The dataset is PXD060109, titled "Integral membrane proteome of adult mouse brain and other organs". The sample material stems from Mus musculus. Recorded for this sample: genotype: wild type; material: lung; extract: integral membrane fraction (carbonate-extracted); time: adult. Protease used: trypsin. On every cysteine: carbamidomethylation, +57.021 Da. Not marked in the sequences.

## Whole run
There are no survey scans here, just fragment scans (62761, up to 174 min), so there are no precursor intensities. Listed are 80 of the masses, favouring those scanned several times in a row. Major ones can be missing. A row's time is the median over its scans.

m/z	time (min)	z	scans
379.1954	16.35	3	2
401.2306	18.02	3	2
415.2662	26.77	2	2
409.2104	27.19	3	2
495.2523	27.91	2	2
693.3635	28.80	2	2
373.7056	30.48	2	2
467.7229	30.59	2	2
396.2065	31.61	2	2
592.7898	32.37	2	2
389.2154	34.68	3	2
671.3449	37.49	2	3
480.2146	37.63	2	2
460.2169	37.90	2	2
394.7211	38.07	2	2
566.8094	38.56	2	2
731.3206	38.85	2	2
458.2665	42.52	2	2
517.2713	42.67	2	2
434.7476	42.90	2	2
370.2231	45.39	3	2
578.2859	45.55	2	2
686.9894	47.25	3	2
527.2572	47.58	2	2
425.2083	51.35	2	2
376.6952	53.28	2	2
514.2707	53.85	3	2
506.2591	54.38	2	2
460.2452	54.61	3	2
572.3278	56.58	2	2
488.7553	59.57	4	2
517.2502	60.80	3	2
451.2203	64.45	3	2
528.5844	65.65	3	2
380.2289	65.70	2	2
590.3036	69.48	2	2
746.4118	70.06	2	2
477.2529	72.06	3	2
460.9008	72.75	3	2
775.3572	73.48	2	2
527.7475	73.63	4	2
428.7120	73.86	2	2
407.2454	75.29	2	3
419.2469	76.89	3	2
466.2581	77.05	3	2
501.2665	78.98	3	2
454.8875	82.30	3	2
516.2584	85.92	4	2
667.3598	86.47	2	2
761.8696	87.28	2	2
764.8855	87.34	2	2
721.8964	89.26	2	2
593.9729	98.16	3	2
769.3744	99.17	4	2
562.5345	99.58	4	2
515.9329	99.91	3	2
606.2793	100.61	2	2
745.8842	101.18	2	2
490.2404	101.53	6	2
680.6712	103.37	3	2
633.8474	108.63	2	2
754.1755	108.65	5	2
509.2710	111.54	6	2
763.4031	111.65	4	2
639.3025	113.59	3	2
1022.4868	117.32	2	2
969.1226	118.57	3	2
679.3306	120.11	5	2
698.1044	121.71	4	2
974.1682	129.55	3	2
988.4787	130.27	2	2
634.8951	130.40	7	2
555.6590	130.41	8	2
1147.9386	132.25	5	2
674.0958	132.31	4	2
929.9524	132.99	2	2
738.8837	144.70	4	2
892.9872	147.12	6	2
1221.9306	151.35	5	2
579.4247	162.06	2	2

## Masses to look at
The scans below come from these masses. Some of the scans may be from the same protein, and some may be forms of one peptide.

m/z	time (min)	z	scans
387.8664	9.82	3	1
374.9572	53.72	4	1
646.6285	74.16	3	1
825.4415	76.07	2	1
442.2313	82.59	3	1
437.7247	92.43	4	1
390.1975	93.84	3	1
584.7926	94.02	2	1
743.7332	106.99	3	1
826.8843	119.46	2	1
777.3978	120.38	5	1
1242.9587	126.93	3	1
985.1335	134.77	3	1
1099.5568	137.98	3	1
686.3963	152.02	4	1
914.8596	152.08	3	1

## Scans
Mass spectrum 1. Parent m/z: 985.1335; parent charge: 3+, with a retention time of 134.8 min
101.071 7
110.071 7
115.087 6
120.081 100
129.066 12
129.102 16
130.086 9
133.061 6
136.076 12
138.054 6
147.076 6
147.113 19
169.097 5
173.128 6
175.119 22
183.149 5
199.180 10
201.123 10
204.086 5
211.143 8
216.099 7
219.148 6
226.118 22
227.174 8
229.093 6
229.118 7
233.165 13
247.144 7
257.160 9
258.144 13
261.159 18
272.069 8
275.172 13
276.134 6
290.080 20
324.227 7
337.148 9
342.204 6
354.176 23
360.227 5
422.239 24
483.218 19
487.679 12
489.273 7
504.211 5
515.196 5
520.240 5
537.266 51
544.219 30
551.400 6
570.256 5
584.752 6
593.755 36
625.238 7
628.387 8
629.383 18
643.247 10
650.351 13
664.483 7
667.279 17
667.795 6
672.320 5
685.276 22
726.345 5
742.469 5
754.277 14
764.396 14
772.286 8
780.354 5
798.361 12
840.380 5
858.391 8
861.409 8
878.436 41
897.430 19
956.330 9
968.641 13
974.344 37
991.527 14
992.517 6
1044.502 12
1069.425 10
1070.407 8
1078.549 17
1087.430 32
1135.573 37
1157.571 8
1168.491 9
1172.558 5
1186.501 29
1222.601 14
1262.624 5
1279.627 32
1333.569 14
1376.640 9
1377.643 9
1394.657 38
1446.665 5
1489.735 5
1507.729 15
Best candidate: ECPQQESDIVFLIDGSGSINNIDFQK (99%)
Assigned peaks: 101.071 -> Q immonium, 120.081 -> F immonium, 129.102 -> y_1-H2O, 130.086 -> y_1-NH3, 147.113 -> y_1, 173.128 -> internal SI-CO, 199.180 -> internal LI-CO, 201.123 -> internal SI, 219.148 -> internal VF-CO, 226.118 -> internal PQ, 227.174 -> internal LI, 229.093 -> internal NN, 229.118 -> internal DI, 233.165 -> internal FL-CO, 247.144 -> internal VF, 257.160 -> y_2-H2O, 258.144 -> y_2-NH3, 261.159 -> internal FL, 272.069 -> b_2-H2O, 275.172 -> y_2, 276.134 -> internal FQ, 290.080 -> b_2, 342.204 -> internal LID, 354.176 -> internal PQQ, 360.227 -> internal IVF, 422.239 -> y_3, 483.218 -> internal PQQE, 489.273 -> internal FLID, 515.196 -> b_4, 520.240 -> y_4-NH3, 537.266 -> y_4, 625.238 -> b_5-H2O, 643.247 -> b_5, 650.351 -> y_5, 685.276 -> internal PQQESD, 754.277 -> b_6-H2O, 764.396 -> y_6, 772.286 -> b_6, 861.409 -> y_7-NH3, 878.436 -> y_7, 956.330 -> b_8-H2O, 974.344 -> b_8, 991.527 -> y_8, 1069.425 -> b_9-H2O, 1070.407 -> b_9-NH3, 1078.549 -> y_9, 1087.430 -> b_9, 1135.573 -> y_10, 1168.491 -> b_10-H2O, 1186.501 -> b_10, 1222.601 -> y_11, 1279.627 -> y_12, 1333.569 -> b_11, 1376.640 -> y_13-H2O, 1377.643 -> y_13-NH3, 1394.657 -> y_13, 1446.665 -> b_12, 1489.735 -> y_14-H2O, 1507.729 -> y_14

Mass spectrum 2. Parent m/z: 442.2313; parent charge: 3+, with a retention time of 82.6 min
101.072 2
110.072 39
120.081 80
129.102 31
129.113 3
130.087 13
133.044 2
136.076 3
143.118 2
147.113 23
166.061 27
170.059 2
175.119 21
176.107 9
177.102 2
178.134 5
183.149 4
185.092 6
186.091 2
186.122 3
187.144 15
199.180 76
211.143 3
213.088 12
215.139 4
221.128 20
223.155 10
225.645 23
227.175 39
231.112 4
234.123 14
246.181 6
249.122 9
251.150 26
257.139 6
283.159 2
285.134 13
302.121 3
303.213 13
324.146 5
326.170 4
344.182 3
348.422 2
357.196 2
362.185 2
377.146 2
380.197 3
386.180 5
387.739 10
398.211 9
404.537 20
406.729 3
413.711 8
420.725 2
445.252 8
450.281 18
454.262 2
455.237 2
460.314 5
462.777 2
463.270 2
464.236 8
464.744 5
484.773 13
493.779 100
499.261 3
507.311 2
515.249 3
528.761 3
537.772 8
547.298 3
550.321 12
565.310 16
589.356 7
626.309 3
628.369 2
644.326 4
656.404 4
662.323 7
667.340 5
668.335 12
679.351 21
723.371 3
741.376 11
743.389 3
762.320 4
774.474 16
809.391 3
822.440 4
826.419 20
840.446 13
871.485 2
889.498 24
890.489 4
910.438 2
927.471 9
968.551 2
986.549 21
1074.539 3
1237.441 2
Best candidate: IHFTFNDFKR (99%)
Assigned peaks: 110.072 -> H immonium, 120.081 -> F immonium, 129.113 -> R immonium, 175.119 -> y_1, 223.155 -> a_2, 225.645 -> y_3++, 251.150 -> b_2, 283.159 -> y_4++, 303.213 -> y_2, 377.146 -> internal FND, 386.180 -> internal HFT, 404.537 -> y_9+++, 413.711 -> y_6++, 450.281 -> y_3, 455.237 -> y_7-H2O++, 464.236 -> y_7++, 499.261 -> b_4, 528.761 -> y_8-H2O++, 537.772 -> y_8++, 547.298 -> y_4-H2O, 565.310 -> y_4, 662.323 -> y_5-NH3, 679.351 -> y_5, 809.391 -> y_6-NH3, 826.419 -> y_6, 910.438 -> y_7-NH3, 927.471 -> y_7, 1074.539 -> y_8
Apparently also in the isolation window: LLIPDGKETLVK [z=3] - 147.113 -> y_1, 227.175 -> b_2, 246.181 -> y_2, 460.314 -> y_4, 589.356 -> y_5, 774.474 -> y_7, 889.498 -> y_8, 986.549 -> y_9

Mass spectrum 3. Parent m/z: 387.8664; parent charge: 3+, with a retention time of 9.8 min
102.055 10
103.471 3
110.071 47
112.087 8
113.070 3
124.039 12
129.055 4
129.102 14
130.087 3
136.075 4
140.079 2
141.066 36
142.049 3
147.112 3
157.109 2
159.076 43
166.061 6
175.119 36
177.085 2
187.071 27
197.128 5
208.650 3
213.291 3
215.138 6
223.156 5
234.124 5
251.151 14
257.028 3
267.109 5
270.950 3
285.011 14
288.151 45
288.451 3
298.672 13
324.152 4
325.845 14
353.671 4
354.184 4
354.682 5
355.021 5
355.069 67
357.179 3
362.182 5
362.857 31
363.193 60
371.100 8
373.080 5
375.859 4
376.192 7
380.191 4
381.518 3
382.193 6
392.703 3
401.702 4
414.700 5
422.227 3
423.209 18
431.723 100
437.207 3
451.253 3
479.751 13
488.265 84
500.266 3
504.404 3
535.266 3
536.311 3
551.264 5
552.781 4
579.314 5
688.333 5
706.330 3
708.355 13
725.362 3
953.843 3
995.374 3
Best candidate: GELHEQHRR (99%)
Assigned peaks: 102.055 -> E immonium, 110.071 -> H immonium, 112.087 -> R-NH3 immonium, 157.109 -> y_1-H2O, 159.076 -> a_2, 175.119 -> y_1, 187.071 -> b_2, 223.156 -> internal LH-CO, 251.151 -> internal LH, 267.109 -> internal HE, 288.151 -> y_6+++, 298.672 -> y_4++, 325.845 -> y_7+++, 354.184 -> y_5-H2O++, 354.682 -> y_5-NH3++, 362.182 -> internal ELH-H2O, 363.193 -> y_5++, 380.191 -> internal ELH, 382.193 -> p-NH3+++, 422.227 -> internal QHR, 423.209 -> y_6-NH3++, 431.723 -> y_6++, 451.253 -> y_3-NH3, 479.751 -> y_7-NH3++, 488.265 -> y_7++, 551.264 -> internal EQHR, 552.781 -> y_8++, 579.314 -> y_4-NH3, 708.355 -> y_5-NH3

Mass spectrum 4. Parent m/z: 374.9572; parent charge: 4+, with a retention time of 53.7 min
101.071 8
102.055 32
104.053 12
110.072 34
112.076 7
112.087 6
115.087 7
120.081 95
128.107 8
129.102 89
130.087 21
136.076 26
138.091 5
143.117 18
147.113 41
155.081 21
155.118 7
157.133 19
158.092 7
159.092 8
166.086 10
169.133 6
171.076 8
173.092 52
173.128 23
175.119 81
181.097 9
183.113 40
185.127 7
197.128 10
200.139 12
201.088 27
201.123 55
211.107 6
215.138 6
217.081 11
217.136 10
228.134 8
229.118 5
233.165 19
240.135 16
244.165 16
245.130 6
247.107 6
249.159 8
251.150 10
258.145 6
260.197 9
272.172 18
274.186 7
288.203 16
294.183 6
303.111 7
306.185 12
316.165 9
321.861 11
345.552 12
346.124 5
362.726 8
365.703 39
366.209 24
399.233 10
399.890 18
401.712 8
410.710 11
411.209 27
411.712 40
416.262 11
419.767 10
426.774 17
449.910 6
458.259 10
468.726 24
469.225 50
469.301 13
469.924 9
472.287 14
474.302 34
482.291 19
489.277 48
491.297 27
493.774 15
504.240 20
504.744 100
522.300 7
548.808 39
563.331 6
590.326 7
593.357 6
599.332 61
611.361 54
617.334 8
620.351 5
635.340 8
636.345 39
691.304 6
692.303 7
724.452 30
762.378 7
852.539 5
Best candidate: AEVTDEKLHVTVR (99%)
Assigned peaks: 102.055 -> E immonium, 110.072 -> H immonium, 112.087 -> R-NH3 immonium, 158.092 -> y_1-NH3, 173.092 -> a_2, 175.119 -> y_1, 201.088 -> b_2, 274.186 -> y_2, 306.185 -> y_5++, 346.124 -> internal TDE, 362.726 -> y_6++, 366.209 -> y_9+++, 399.890 -> y_10+++, 426.774 -> y_7++, 474.302 -> y_4, 482.291 -> y_8-H2O++, 491.297 -> y_8++, 548.808 -> y_9++, 590.326 -> y_10-H2O++, 593.357 -> y_5-H2O, 599.332 -> y_10++, 611.361 -> y_5, 724.452 -> y_6, 852.539 -> y_7

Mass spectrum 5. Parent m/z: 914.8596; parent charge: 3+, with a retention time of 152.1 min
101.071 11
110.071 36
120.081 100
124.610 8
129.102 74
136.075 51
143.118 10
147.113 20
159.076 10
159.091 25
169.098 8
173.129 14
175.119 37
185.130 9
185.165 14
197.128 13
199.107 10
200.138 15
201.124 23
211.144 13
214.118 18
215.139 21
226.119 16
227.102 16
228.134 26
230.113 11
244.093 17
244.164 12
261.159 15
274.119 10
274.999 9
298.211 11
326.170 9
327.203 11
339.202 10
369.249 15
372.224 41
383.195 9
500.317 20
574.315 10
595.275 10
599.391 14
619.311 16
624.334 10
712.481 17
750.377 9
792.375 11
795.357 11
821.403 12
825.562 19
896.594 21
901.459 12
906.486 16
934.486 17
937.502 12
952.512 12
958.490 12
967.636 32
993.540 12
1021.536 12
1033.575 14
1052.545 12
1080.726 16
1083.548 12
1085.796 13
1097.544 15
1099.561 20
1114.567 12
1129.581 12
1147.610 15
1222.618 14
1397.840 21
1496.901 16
Best candidate: FKDDITTIVNVVTSEIAALLVKPQK (99%)
Assigned peaks: 101.071 -> Q immonium, 120.081 -> F immonium, 129.102 -> y_1-H2O, 147.113 -> y_1, 298.211 -> internal ALL, 327.203 -> internal IVN, 369.249 -> internal IAAL, 372.224 -> y_3, 500.317 -> y_4, 599.391 -> y_5, 619.311 -> b_5, 712.481 -> y_6, 821.403 -> b_7, 825.562 -> y_7, 896.594 -> y_8, 934.486 -> b_8, 967.636 -> y_9, 1033.575 -> b_9, 1080.726 -> y_10, 1129.581 -> b_10-H2O, 1147.610 -> b_10, 1397.840 -> y_13, 1496.901 -> y_14

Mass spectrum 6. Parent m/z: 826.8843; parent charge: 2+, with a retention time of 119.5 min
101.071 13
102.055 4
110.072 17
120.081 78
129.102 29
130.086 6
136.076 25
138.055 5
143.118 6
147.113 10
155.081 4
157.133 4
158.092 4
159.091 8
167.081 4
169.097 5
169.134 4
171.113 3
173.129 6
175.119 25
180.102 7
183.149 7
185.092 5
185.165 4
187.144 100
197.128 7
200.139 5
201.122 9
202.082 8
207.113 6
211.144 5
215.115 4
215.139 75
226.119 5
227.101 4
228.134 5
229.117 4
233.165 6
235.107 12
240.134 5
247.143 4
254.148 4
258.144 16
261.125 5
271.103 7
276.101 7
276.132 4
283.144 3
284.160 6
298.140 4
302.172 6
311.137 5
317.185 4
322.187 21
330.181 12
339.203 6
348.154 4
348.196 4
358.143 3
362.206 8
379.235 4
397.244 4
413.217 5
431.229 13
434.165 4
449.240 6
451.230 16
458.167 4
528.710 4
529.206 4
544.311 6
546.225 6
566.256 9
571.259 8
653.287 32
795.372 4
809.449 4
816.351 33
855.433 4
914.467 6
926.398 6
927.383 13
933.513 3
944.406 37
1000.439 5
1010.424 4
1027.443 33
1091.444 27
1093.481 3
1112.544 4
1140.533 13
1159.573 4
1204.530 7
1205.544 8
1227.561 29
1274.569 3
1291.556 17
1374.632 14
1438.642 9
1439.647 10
Best candidate: TLFSLM(+15.99)QYSDEFR (99%)
Assigned peaks: 101.071 -> Q immonium, 102.055 -> E immonium, 120.081 -> F immonium, 136.076 -> Y immonium, 158.092 -> y_1-NH3, 173.129 -> internal SL-CO, 175.119 -> y_1, 187.144 -> a_2, 197.128 -> b_2-H2O, 201.122 -> internal SL, 207.113 -> internal FS-CO, 215.139 -> b_2, 235.107 -> internal FS, 261.125 -> internal LM(+15.99), 276.101 -> internal M(+15.99)Q, 322.187 -> y_2, 362.206 -> b_3, 431.229 -> b_4-H2O, 449.240 -> b_4, 451.230 -> y_3, 544.311 -> b_5-H2O, 546.225 -> y_8++, 566.256 -> y_4, 653.287 -> y_5, 816.351 -> y_6, 926.398 -> y_7-H2O, 927.383 -> y_7-NH3, 944.406 -> y_7, 1027.443 -> y_8-CH4SO, 1091.444 -> y_8, 1140.533 -> y_9-CH4SO, 1204.530 -> y_9, 1205.544 -> y_9 M+1, 1227.561 -> y_10-CH4SO, 1291.556 -> y_10, 1374.632 -> y_11-CH4SO, 1438.642 -> y_11, 1439.647 -> y_11 M+1

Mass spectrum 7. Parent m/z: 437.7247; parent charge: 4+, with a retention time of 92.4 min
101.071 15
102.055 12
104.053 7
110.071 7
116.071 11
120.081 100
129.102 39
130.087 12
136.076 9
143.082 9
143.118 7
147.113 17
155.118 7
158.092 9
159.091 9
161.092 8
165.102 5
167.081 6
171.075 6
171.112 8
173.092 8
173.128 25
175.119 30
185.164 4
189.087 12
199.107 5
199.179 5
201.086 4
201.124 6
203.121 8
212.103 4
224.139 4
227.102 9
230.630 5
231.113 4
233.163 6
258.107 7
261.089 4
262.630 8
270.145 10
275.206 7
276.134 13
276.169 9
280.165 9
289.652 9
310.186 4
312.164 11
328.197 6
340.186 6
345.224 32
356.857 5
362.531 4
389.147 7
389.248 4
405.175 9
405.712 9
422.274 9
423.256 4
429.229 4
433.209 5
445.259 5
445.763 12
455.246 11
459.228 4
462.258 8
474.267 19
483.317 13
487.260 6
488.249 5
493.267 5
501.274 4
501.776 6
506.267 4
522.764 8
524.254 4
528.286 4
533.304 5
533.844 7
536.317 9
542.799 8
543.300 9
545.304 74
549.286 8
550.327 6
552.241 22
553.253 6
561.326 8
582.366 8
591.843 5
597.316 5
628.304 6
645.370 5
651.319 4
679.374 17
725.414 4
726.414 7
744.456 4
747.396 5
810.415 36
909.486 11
Best candidate: M(+15.99)KEFVSTVMEQFKK (99%)
Assigned peaks: 101.071 -> Q immonium, 102.055 -> E immonium, 104.053 -> M immonium, 120.081 -> F immonium, 129.102 -> y_1-H2O, 130.087 -> y_1-NH3, 147.113 -> y_1, 275.206 -> y_2, 276.134 -> b_2, 340.186 -> y_5++, 389.147 -> internal MEQ, 405.175 -> b_3, 405.712 -> y_6++, 422.274 -> y_3, 455.246 -> y_7++, 488.249 -> b_4-CH4SO, 524.254 -> a_4, 533.304 -> y_4-NH3, 549.286 -> y_9++, 550.327 -> y_4, 552.241 -> b_4, 651.319 -> b_5, 679.374 -> y_5, 810.415 -> y_6, 909.486 -> y_7

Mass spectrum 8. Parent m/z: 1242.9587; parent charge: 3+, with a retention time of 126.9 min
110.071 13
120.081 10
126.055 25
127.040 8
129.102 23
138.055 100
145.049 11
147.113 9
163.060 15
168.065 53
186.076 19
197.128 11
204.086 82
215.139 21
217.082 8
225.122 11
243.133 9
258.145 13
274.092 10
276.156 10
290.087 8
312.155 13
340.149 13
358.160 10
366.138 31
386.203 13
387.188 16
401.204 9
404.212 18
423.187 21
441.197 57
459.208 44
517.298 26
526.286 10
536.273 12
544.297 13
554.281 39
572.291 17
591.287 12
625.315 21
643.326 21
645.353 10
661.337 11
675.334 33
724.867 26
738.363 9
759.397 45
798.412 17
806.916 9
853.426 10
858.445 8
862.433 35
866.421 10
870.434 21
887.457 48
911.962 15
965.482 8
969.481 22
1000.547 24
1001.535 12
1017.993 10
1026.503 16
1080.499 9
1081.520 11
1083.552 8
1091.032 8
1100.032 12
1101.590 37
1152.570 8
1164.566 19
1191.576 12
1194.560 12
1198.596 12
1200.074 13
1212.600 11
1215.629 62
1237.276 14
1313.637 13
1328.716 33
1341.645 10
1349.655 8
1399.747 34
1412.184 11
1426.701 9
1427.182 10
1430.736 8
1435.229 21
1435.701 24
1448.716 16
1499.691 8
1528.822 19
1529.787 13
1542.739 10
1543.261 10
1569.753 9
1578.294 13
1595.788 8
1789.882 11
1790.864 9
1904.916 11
Best candidate: ELDTIASKPAGEHVFQVDNFEALNTIQNQLQEK (99%)
Assigned peaks: 110.071 -> H immonium, 120.081 -> F immonium, 129.102 -> y_1-H2O, 147.113 -> y_1, 215.139 -> a_2, 217.082 -> internal DT, 225.122 -> b_2-H2O, 243.133 -> b_2, 258.145 -> y_2-H2O, 276.156 -> y_2, 340.149 -> b_3-H2O, 358.160 -> b_3, 386.203 -> y_3-H2O, 387.188 -> y_3-NH3, 401.204 -> internal DTIA, 404.212 -> y_3, 441.197 -> b_4-H2O, 459.208 -> b_4, 517.298 -> y_4, 544.297 -> a_5, 554.281 -> b_5-H2O, 572.291 -> b_5, 591.287 -> internal PAGEHV, 625.315 -> b_6-H2O, 643.326 -> b_6, 645.353 -> y_5, 675.334 -> b_13++, 724.867 -> b_14++, 759.397 -> y_6, 798.412 -> b_15++, 853.426 -> b_16-H2O++, 858.445 -> b_8, 862.433 -> b_16++, 870.434 -> y_7-NH3, 887.457 -> y_7, 911.962 -> b_17++, 969.481 -> b_18++, 1000.547 -> y_8, 1017.993 -> b_19-NH3++, 1026.503 -> b_19++, 1083.552 -> b_11, 1091.032 -> b_20-H2O++, 1100.032 -> b_20++, 1101.590 -> y_9, 1164.566 -> b_21++, 1191.576 -> b_22-NH3++, 1198.596 -> y_10-NH3, 1200.074 -> b_22++, 1212.600 -> b_12, 1215.629 -> y_10, 1237.276 -> p-NH3+++, 1313.637 -> b_24++, 1328.716 -> y_11, 1349.655 -> b_13, 1399.747 -> y_12, 1412.184 -> b_26-NH3++, 1426.701 -> y_25-NH3++, 1430.736 -> b_14-H2O, 1435.229 -> y_25++, 1448.716 -> b_14, 1569.753 -> y_28-NH3++, 1578.294 -> y_28++, 1595.788 -> b_15, 1789.882 -> y_15, 1790.864 -> b_32++, 1904.916 -> y_16

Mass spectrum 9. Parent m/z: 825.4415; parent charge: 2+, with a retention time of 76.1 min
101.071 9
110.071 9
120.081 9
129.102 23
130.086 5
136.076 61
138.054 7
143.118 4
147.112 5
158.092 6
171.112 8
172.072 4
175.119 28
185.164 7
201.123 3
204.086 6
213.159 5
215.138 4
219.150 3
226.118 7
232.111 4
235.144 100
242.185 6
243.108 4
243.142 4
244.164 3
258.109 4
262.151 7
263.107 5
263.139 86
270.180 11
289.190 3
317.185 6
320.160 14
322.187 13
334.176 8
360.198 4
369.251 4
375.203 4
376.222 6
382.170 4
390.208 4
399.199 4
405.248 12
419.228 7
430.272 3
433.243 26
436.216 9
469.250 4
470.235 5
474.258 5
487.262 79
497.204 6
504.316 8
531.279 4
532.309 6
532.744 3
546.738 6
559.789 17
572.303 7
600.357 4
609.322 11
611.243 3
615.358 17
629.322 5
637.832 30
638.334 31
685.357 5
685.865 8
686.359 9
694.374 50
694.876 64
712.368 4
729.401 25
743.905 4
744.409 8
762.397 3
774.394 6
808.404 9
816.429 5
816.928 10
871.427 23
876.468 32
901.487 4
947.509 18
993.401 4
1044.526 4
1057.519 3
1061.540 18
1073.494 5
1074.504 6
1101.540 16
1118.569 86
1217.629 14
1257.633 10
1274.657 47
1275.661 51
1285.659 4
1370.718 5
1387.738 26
Best candidate: YVIGVGNAFNKPQSR (99%)
Assigned peaks: 101.071 -> Q immonium, 120.081 -> F immonium, 136.076 -> Y immonium, 143.118 -> internal IG-CO, 158.092 -> y_1-NH3, 171.112 -> internal IG, 172.072 -> internal GN, 175.119 -> y_1, 185.164 -> internal VI-CO, 213.159 -> internal VI, 226.118 -> internal PQ, 235.144 -> a_2, 243.108 -> internal GNA, 262.151 -> y_2, 263.139 -> b_2, 270.180 -> internal VIG, 369.251 -> internal VIGV, 376.222 -> b_3, 390.208 -> y_3, 405.248 -> a_4, 433.243 -> b_4, 469.250 -> y_4-H2O, 470.235 -> y_4-NH3, 474.258 -> y_8++, 487.262 -> y_4, 504.316 -> a_5, 531.279 -> y_9++, 532.309 -> b_5, 559.789 -> y_10++, 609.322 -> y_11++, 615.358 -> y_5, 629.322 -> y_12-NH3++, 637.832 -> y_12++, 638.334 -> y_12++ M+1, 685.357 -> b_7-H2O, 685.865 -> b_13-H2O++, 686.359 -> b_7-NH3, 694.374 -> y_13++, 694.876 -> b_13++, 712.368 -> y_6-NH3, 729.401 -> y_6, 743.905 -> y_14++, 816.429 -> p-H2O++, 816.928 -> p-NH3++, 876.468 -> y_7, 947.509 -> y_8, 1044.526 -> y_9-NH3, 1061.540 -> y_9, 1101.540 -> y_10-NH3, 1118.569 -> y_10, 1217.629 -> y_11, 1257.633 -> y_12-NH3, 1274.657 -> y_12, 1275.661 -> y_12 M+1, 1370.718 -> b_13-H2O, 1387.738 -> y_13

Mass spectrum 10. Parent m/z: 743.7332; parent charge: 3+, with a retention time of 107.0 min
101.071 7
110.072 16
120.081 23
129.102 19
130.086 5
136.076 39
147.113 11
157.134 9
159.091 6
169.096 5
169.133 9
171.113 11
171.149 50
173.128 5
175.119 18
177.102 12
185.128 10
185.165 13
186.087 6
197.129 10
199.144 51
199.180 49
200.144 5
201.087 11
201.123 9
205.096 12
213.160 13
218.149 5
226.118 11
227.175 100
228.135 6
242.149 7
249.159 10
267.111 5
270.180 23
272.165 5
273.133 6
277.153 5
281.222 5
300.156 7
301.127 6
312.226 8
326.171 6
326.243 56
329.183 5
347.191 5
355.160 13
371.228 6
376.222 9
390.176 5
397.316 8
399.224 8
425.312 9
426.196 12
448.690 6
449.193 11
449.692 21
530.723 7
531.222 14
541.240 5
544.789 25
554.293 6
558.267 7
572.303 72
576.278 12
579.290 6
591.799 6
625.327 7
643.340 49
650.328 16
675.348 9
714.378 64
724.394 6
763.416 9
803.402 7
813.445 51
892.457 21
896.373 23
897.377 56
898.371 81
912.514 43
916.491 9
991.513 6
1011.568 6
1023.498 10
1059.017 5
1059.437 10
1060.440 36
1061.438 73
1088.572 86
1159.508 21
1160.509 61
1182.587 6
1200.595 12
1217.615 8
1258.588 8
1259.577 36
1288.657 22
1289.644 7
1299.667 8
Best candidate: GFGQSVVQLGGTSVVVAAPQEAK (99%)
Assigned peaks: 101.071 -> Q immonium, 120.081 -> F immonium, 129.102 -> y_1-H2O, 130.086 -> y_1-NH3, 147.113 -> y_1, 177.102 -> a_2, 201.123 -> y_2-NH3, 205.096 -> b_2, 218.149 -> y_2, 228.135 -> internal LGG, 242.149 -> internal VAA, 270.180 -> internal VVA, 329.183 -> y_3-H2O, 347.191 -> y_3, 355.160 -> internal PQE, 390.176 -> b_4, 426.196 -> internal APQE, 554.293 -> y_5-H2O, 558.267 -> b_6-H2O, 572.303 -> y_5, 576.278 -> b_6, 625.327 -> y_6-H2O, 643.340 -> y_6, 675.348 -> b_7, 714.378 -> y_7, 803.402 -> b_8, 813.445 -> y_8, 912.514 -> y_9, 916.491 -> b_9, 1200.595 -> b_13-H2O, 1299.667 -> b_14-H2O

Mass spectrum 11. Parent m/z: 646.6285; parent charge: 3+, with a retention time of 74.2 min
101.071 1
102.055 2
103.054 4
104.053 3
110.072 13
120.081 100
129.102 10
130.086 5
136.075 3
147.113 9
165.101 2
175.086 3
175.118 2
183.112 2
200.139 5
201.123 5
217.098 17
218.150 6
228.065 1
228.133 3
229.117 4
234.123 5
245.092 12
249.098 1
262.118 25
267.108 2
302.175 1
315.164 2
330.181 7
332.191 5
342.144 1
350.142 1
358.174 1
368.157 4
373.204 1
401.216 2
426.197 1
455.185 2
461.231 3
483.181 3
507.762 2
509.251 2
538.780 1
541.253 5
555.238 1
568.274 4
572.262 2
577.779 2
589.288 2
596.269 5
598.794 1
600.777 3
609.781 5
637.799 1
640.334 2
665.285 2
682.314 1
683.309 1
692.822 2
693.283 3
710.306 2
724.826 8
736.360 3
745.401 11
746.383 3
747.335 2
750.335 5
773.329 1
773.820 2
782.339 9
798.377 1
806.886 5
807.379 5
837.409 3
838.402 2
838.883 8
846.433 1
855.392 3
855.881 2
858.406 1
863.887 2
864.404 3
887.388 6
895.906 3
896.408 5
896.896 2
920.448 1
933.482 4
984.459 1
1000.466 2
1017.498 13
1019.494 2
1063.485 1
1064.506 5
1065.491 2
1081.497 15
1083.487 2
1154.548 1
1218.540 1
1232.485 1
Best candidate: FNLDTEHPM(+15.99)TFQENAK (90%) / FNLDTEHP(+15.99)MTFQENAK (10%)
The doubt is over which residue is modified.
Assigned peaks for the leading candidate: 101.071 -> Q immonium, 102.055 -> E immonium, 104.053 -> M immonium, 110.072 -> H immonium, 120.081 -> F immonium, 129.102 -> y_1-H2O, 130.086 -> y_1-NH3, 147.113 -> y_1, 200.139 -> y_2-H2O, 201.123 -> y_2-NH3, 218.150 -> y_2, 228.133 -> internal NL, 229.117 -> internal LD, 234.123 -> a_2, 245.092 -> b_2-NH3, 249.098 -> internal EH-H2O, 262.118 -> b_2, 267.108 -> internal EH, 315.164 -> y_3-NH3, 332.191 -> y_3, 350.142 -> internal TEH-H2O, 358.174 -> b_3-NH3, 368.157 -> internal TEH, 461.231 -> y_4, 483.181 -> internal DTEH, 509.251 -> y_9-CH4SO++, 541.253 -> y_9++, 572.262 -> y_5-NH3, 577.779 -> y_10-CH4SO++, 589.288 -> y_5, 600.777 -> y_10-H2O++, 609.781 -> y_10++, 692.822 -> y_12-CH4SO++, 724.826 -> y_12++, 736.360 -> y_6, 750.335 -> y_13-CH4SO++, 773.329 -> y_13-H2O++, 773.820 -> y_13-NH3++, 782.339 -> y_13++, 806.886 -> y_14-CH4SO++, 837.409 -> y_7, 838.883 -> y_14++, 887.388 -> b_15-H2O++, 895.906 -> y_15++, 896.408 -> y_15++ M+1, 920.448 -> y_8-CH4SO, 1017.498 -> y_9-CH4SO, 1063.485 -> y_9-H2O, 1081.497 -> y_9, 1218.540 -> y_10

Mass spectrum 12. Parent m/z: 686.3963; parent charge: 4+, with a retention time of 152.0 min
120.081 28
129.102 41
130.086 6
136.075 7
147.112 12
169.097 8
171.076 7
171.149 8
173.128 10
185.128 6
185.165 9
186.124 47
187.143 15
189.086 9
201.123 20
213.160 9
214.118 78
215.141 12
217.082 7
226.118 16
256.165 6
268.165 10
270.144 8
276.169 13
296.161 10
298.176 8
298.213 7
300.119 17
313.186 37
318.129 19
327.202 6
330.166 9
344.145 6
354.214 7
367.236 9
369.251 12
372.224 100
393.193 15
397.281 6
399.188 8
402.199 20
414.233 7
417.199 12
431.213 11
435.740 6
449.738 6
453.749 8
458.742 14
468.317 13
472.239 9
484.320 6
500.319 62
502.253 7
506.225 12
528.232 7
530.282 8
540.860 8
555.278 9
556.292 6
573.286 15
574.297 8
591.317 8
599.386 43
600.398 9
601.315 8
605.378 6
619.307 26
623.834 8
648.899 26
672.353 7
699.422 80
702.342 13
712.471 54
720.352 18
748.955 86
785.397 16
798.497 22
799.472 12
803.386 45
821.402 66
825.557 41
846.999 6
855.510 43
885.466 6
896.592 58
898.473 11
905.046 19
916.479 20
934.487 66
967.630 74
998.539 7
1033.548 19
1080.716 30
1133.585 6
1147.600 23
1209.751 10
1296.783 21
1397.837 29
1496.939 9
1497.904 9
Same neutral mass as scan 5, at another charge and at about the same time. Shared peaks include scan 5's y_4, y_5, y_6, y_7, y_8, y_9, y_10 and y_13.
Best candidate: FKDDITTIVNVVTSEIAALLVKPQK (99%)
Assigned peaks: 120.081 -> F immonium, 129.102 -> y_1-H2O, 130.086 -> y_1-NH3, 147.112 -> y_1, 171.076 -> internal TS-H2O, 173.128 -> internal VT-CO, 185.128 -> internal IA, 185.165 -> internal IV-CO, 186.124 -> internal VN-CO, 189.086 -> internal TS, 201.123 -> internal VT, 213.160 -> internal IV, 214.118 -> internal VN, 217.082 -> internal SE, 226.118 -> internal PQ, 256.165 -> internal IAA, 276.169 -> b_2, 298.213 -> internal ALL, 300.119 -> internal TSE-H2O, 313.186 -> internal VNV, 318.129 -> internal TSE, 327.202 -> internal IVN, 330.166 -> internal DIT, 344.145 -> internal DDI, 354.214 -> y_3-H2O, 369.251 -> internal IAAL, 372.224 -> y_3, 397.281 -> internal ALLV, 402.199 -> b_7-H2O++, 414.233 -> internal NVVT, 417.199 -> internal VTSE, 431.213 -> internal DITT, 458.742 -> b_8-H2O++, 472.239 -> internal KDDI, 484.320 -> y_9++, 500.319 -> y_4, 506.225 -> b_4, 540.860 -> y_10++, 574.297 -> b_10++, 591.317 -> a_5, 599.386 -> y_5, 605.378 -> y_11++, 619.307 -> b_5, 623.834 -> b_11++, 648.899 -> y_12++, 699.422 -> y_13++, 702.342 -> b_6-H2O, 712.471 -> y_6, 720.352 -> b_6, 748.955 -> y_14++, 798.497 -> y_15++, 803.386 -> b_7-H2O, 821.402 -> b_7, 825.557 -> y_7, 846.999 -> y_16-NH3++, 855.510 -> y_16++, 896.592 -> y_8, 905.046 -> y_17++, 916.479 -> b_8-H2O, 934.487 -> b_8, 967.630 -> y_9, 1033.548 -> b_9, 1080.716 -> y_10, 1147.600 -> b_10, 1209.751 -> y_11, 1296.783 -> y_12, 1397.837 -> y_13

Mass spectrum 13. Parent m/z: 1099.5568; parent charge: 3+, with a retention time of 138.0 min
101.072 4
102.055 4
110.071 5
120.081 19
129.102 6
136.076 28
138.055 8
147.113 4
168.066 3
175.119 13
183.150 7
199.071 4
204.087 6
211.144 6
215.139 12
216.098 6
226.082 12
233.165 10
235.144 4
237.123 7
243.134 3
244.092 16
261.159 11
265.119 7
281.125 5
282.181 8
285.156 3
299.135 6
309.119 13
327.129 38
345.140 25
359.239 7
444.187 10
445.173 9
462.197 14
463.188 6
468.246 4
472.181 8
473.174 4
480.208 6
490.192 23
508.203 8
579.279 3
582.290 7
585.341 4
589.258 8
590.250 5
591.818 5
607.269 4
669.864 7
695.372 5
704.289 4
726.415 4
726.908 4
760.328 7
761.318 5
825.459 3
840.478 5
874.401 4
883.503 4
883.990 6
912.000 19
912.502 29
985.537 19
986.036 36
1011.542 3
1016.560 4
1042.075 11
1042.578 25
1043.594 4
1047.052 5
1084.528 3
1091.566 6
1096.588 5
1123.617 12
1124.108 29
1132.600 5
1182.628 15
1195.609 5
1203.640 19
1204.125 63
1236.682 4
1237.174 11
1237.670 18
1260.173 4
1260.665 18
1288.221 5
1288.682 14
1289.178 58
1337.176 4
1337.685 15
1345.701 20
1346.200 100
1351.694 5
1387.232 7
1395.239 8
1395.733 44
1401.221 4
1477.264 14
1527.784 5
Best candidate: ENTYVNGLCYLFGSNLLRPPQQFPEALR (99%)
Assigned peaks: 101.072 -> Q immonium, 102.055 -> a_1, 120.081 -> F immonium, 136.076 -> Y immonium, 175.119 -> y_1, 216.098 -> a_2, 226.082 -> b_2-H2O, 244.092 -> b_2, 285.156 -> internal NGL, 327.129 -> b_3-H2O, 345.140 -> b_3, 359.239 -> y_3, 480.208 -> a_4, 490.192 -> b_4-H2O, 508.203 -> b_4, 579.279 -> a_5, 585.341 -> y_5, 589.258 -> b_5-H2O, 590.250 -> b_5-NH3, 591.818 -> y_10++, 607.269 -> b_5, 669.864 -> y_11++, 704.289 -> b_6-NH3, 726.415 -> y_12++, 760.328 -> b_7-H2O, 761.318 -> b_7-NH3, 874.401 -> b_8-NH3, 883.503 -> y_15++, 912.000 -> y_16++, 912.502 -> y_16++ M+1, 985.537 -> y_17++, 986.036 -> y_17++ M+1, 1042.075 -> y_18++, 1042.578 -> y_18++ M+1, 1123.617 -> y_19++, 1182.628 -> y_10, 1203.640 -> y_20++, 1260.173 -> y_21++, 1288.682 -> y_22++, 1337.176 -> y_23-NH3++, 1345.701 -> y_23++, 1395.239 -> y_24++

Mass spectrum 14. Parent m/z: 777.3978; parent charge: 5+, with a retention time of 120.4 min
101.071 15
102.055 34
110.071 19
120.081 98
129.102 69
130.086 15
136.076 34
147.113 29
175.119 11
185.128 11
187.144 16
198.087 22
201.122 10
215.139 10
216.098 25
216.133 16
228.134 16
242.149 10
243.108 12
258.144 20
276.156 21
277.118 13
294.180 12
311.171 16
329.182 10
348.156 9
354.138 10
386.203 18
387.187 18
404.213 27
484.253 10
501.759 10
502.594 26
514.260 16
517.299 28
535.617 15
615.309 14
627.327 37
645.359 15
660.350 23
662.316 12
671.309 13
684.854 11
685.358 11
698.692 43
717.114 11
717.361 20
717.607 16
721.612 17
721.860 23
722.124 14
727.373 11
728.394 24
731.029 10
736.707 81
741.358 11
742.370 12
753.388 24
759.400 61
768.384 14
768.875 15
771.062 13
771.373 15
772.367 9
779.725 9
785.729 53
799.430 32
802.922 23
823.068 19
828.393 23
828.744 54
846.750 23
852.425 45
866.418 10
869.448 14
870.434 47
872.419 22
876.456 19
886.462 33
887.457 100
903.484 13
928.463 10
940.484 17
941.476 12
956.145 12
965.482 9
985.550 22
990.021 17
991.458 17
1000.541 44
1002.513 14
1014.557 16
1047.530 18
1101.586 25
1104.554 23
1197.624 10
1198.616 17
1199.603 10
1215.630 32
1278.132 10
Against scan 8, this peptide measures about 156.10 Da heavier. The peaks in common include that scan's y_3, y_4, y_5, y_6, y_7, y_8, y_9 and y_10. Shifted by that mass: that scan's b_3 to 514.260 (b_4 here), b_4 to 615.309 (b_5 here), b_5 to 728.394 (b_6 here), b_6 to 799.430 (b_7 here), b_8 to 1014.557 (b_9 here).
Best candidate: RELDTIASKPAGEHVFQVDNFEALNTIQNQLQEK (99%)
Assigned peaks: 101.071 -> Q immonium, 102.055 -> E immonium, 110.071 -> H immonium, 120.081 -> F immonium, 129.102 -> y_1-H2O, 130.086 -> y_1-NH3, 147.113 -> y_1, 185.128 -> internal IA, 187.144 -> internal TI-CO, 198.087 -> internal NT-H2O, 215.139 -> internal TI, 216.098 -> internal NT, 216.133 -> internal SK, 228.134 -> internal QV, 242.149 -> internal IQ, 243.108 -> internal QN, 258.144 -> y_2-H2O, 276.156 -> y_2, 277.118 -> internal FE, 311.171 -> internal LNT-H2O, 329.182 -> internal LNT, 348.156 -> internal FEA, 386.203 -> y_3-H2O, 387.187 -> y_3-NH3, 404.213 -> y_3, 484.253 -> internal IQNQ, 502.594 -> b_14+++, 514.260 -> b_4, 517.299 -> y_4, 535.617 -> b_15+++, 615.309 -> b_5, 627.327 -> b_17+++, 645.359 -> y_5, 660.350 -> b_18+++, 684.854 -> b_13++, 685.358 -> b_13++ M+1, 698.692 -> b_19+++, 728.394 -> b_6, 736.707 -> b_20+++, 742.370 -> y_6-NH3, 753.388 -> b_14++, 759.400 -> y_6, 785.729 -> b_21+++, 799.430 -> b_7, 802.922 -> b_15++, 828.744 -> b_22+++, 852.425 -> b_23+++, 870.434 -> y_7-NH3, 876.456 -> b_16++, 886.462 -> b_8, 887.457 -> y_7, 940.484 -> b_17++, 990.021 -> b_18++, 1000.541 -> y_8, 1002.513 -> y_17++, 1014.557 -> b_9, 1047.530 -> b_19++, 1101.586 -> y_9, 1104.554 -> b_20++, 1197.624 -> y_10-H2O, 1198.616 -> y_10-NH3, 1215.630 -> y_10, 1278.132 -> b_23++

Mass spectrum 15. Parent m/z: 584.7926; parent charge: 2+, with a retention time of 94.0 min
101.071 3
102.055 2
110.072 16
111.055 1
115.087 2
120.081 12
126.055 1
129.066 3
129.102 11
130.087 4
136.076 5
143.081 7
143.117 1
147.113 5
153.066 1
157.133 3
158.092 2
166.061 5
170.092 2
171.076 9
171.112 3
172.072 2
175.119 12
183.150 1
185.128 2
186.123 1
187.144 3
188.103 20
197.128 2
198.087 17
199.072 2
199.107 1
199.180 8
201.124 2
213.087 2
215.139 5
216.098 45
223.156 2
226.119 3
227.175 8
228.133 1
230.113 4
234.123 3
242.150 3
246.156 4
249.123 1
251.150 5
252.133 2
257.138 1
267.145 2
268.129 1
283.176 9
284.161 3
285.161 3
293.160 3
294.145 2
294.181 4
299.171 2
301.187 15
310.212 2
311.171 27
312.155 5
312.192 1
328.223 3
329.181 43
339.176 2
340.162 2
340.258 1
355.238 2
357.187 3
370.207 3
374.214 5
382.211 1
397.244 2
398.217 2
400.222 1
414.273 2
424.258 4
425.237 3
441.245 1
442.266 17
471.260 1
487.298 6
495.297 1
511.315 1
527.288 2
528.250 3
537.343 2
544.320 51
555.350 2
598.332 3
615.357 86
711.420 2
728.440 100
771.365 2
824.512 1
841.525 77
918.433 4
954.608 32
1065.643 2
Against scan 2, the neutral mass is about 156.10 Da lighter. Shared peaks include scan 2's b_2. Shifted by that mass: scan 2's y_2 to 147.113 (y_1 here), y_3 to 294.181 (y_2 here), y_7 to 771.365 (y_6 here), y_8 to 918.433 (y_7 here).
Best candidate: IHFTFNDFK (90%)
Assigned peaks: 110.072 -> H immonium, 120.081 -> F immonium, 129.102 -> y_1-H2O, 130.087 -> y_1-NH3, 147.113 -> y_1, 223.156 -> a_2, 251.150 -> b_2, 294.181 -> y_2, 398.217 -> b_3, 528.250 -> y_8++, 771.365 -> y_6, 918.433 -> y_7
Apparently also in the isolation window: NTLLIAGLQAR [z=2] - 175.119 -> y_1, 216.098 -> b_2, 246.156 -> y_2, 329.181 -> b_3, 374.214 -> y_3, 442.266 -> b_4, 487.298 -> y_4, 544.320 -> y_5, 555.350 -> b_5, 615.357 -> y_6, 728.440 -> y_7, 841.525 -> y_8, 954.608 -> y_9

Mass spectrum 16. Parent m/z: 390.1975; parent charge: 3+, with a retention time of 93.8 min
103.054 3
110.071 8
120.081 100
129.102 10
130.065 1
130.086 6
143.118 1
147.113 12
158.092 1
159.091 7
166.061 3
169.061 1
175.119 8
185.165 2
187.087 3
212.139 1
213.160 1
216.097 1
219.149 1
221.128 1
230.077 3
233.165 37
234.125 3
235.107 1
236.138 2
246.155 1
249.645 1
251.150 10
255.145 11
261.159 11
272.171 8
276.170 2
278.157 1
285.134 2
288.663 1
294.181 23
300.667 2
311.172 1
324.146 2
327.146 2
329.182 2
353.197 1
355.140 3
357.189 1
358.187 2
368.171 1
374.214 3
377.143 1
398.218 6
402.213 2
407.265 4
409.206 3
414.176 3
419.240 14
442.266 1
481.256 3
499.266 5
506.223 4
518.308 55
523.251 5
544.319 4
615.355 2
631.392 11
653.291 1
Same neutral mass as scan 15, in a different charge state and at about the same time. Recurring here: scan 15's b_2, b_3, y_1 and y_2.
Best candidate: IHFTFNDFK (99%)
Assigned peaks: 110.071 -> H immonium, 120.081 -> F immonium, 129.102 -> y_1-H2O, 130.086 -> y_1-NH3, 147.113 -> y_1, 230.077 -> internal ND, 251.150 -> b_2, 276.170 -> y_2-H2O, 285.134 -> internal HF, 294.181 -> y_2, 327.146 -> y_5-NH3++, 377.143 -> internal FND, 398.218 -> b_3, 409.206 -> y_3, 481.256 -> b_4-H2O, 499.266 -> b_4, 506.223 -> y_4-NH3, 523.251 -> y_4, 653.291 -> y_5-NH3
Apparently also in the isolation window: NTLLIAGLQAR [z=3] - 175.119 -> y_1, 216.097 -> b_2, 246.155 -> y_2, 329.182 -> b_3, 374.214 -> y_3, 442.266 -> b_4, 544.319 -> y_5, 615.355 -> y_6

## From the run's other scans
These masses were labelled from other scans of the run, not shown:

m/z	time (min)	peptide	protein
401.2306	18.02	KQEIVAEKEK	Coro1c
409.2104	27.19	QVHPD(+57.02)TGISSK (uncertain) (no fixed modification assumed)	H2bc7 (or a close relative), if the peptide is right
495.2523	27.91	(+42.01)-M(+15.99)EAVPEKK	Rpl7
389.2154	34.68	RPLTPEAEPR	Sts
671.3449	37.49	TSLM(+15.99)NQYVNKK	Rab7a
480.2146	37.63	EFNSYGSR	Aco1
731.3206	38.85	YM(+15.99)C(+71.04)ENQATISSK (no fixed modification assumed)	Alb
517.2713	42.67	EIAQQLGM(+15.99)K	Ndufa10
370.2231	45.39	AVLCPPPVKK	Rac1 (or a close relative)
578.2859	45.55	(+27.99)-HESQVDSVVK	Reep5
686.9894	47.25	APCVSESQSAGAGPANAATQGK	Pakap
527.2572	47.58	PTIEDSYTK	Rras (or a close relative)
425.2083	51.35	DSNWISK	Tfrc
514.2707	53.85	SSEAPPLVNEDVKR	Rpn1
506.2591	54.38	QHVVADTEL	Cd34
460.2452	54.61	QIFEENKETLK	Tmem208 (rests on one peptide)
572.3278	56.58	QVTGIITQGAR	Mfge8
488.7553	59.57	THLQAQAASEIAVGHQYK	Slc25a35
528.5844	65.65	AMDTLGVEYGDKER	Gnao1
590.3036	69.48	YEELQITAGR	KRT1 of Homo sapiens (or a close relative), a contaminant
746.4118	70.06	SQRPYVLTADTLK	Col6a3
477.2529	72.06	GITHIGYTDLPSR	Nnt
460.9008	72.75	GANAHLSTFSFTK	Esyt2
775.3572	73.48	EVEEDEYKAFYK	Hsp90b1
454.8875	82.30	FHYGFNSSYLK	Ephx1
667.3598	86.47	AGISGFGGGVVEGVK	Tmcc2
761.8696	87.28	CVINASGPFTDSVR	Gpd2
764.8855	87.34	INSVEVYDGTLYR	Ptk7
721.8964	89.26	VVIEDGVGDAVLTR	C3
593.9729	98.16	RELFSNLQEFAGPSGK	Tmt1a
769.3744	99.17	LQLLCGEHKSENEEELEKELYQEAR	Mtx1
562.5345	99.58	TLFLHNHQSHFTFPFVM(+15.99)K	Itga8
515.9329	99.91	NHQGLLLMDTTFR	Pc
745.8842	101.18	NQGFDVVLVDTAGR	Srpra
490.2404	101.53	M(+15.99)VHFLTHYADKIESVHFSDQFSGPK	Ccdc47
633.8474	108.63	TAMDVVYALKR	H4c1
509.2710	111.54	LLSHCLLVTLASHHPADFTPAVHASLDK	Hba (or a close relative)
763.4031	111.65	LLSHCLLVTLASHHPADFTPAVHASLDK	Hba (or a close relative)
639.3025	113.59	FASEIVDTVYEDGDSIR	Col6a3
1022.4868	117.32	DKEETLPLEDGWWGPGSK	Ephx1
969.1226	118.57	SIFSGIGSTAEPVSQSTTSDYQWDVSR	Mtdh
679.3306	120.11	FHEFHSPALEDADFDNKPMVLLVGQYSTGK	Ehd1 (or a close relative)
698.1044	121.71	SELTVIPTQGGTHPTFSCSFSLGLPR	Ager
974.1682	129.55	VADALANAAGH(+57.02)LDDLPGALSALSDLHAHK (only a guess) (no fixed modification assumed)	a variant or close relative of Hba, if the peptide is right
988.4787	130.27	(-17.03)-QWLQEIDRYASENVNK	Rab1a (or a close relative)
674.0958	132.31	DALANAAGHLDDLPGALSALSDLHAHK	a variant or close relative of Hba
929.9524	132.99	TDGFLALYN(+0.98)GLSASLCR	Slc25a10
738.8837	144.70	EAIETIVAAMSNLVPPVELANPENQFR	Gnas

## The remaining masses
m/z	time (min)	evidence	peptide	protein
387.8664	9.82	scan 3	GELHEQHRR	Dock8
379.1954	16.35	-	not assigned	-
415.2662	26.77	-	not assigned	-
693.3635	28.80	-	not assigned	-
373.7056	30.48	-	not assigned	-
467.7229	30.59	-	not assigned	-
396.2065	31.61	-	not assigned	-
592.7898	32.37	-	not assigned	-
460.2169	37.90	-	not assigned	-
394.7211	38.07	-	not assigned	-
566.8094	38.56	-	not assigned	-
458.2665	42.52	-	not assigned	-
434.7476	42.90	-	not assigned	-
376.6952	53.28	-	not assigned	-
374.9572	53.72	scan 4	AEVTDEKLHVTVR	Prkca
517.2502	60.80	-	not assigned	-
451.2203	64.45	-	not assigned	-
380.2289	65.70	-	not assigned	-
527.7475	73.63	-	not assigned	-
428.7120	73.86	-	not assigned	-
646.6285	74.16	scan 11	FNLDTEHPM(+15.99)TFQENAK (site uncertain)	Itgam
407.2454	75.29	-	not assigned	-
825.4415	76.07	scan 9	YVIGVGNAFNKPQSR	Itgam
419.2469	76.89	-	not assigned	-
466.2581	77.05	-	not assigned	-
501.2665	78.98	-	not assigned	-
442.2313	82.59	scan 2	IHFTFNDFKR	Itgam
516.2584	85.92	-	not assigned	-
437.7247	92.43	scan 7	M(+15.99)KEFVSTVMEQFKK	Itgam
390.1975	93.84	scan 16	IHFTFNDFK	Itgam
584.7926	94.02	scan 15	IHFTFNDFK	Itgam
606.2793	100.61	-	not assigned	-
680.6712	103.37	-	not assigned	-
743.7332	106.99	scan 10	GFGQSVVQLGGTSVVVAAPQEAK	a variant or close relative of Itgam
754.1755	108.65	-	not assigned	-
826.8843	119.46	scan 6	TLFSLM(+15.99)QYSDEFR	Itgam
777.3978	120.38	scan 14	RELDTIASKPAGEHVFQVDNFEALNTIQNQLQEK	Itgam
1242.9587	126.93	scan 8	ELDTIASKPAGEHVFQVDNFEALNTIQNQLQEK	Itgam
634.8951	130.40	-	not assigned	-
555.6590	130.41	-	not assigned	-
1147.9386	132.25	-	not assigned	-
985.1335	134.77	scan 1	ECPQQESDIVFLIDGSGSINNIDFQK	Itgam
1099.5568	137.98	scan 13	ENTYVNGLCYLFGSNLLRPPQQFPEALR	Itgam
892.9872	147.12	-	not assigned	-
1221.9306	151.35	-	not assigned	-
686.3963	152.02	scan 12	FKDDITTIVNVVTSEIAALLVKPQK	Dock8
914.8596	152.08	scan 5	FKDDITTIVNVVTSEIAALLVKPQK	Dock8
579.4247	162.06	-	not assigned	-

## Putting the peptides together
- Scans 1, 2, 6, 7, 8, 9, 10, 11, 13, 14, 15 and 16: 11 peptides of Integrin alpha-M (Itgam, P05555) or of its close relatives.
- Scans 3, 5 and 12: 2 peptides of Dedicator of cytokinesis protein 8 (Dock8, Q8C147). These scans cover residues 1017-1041 and 1908-1916 of its 2100 residues.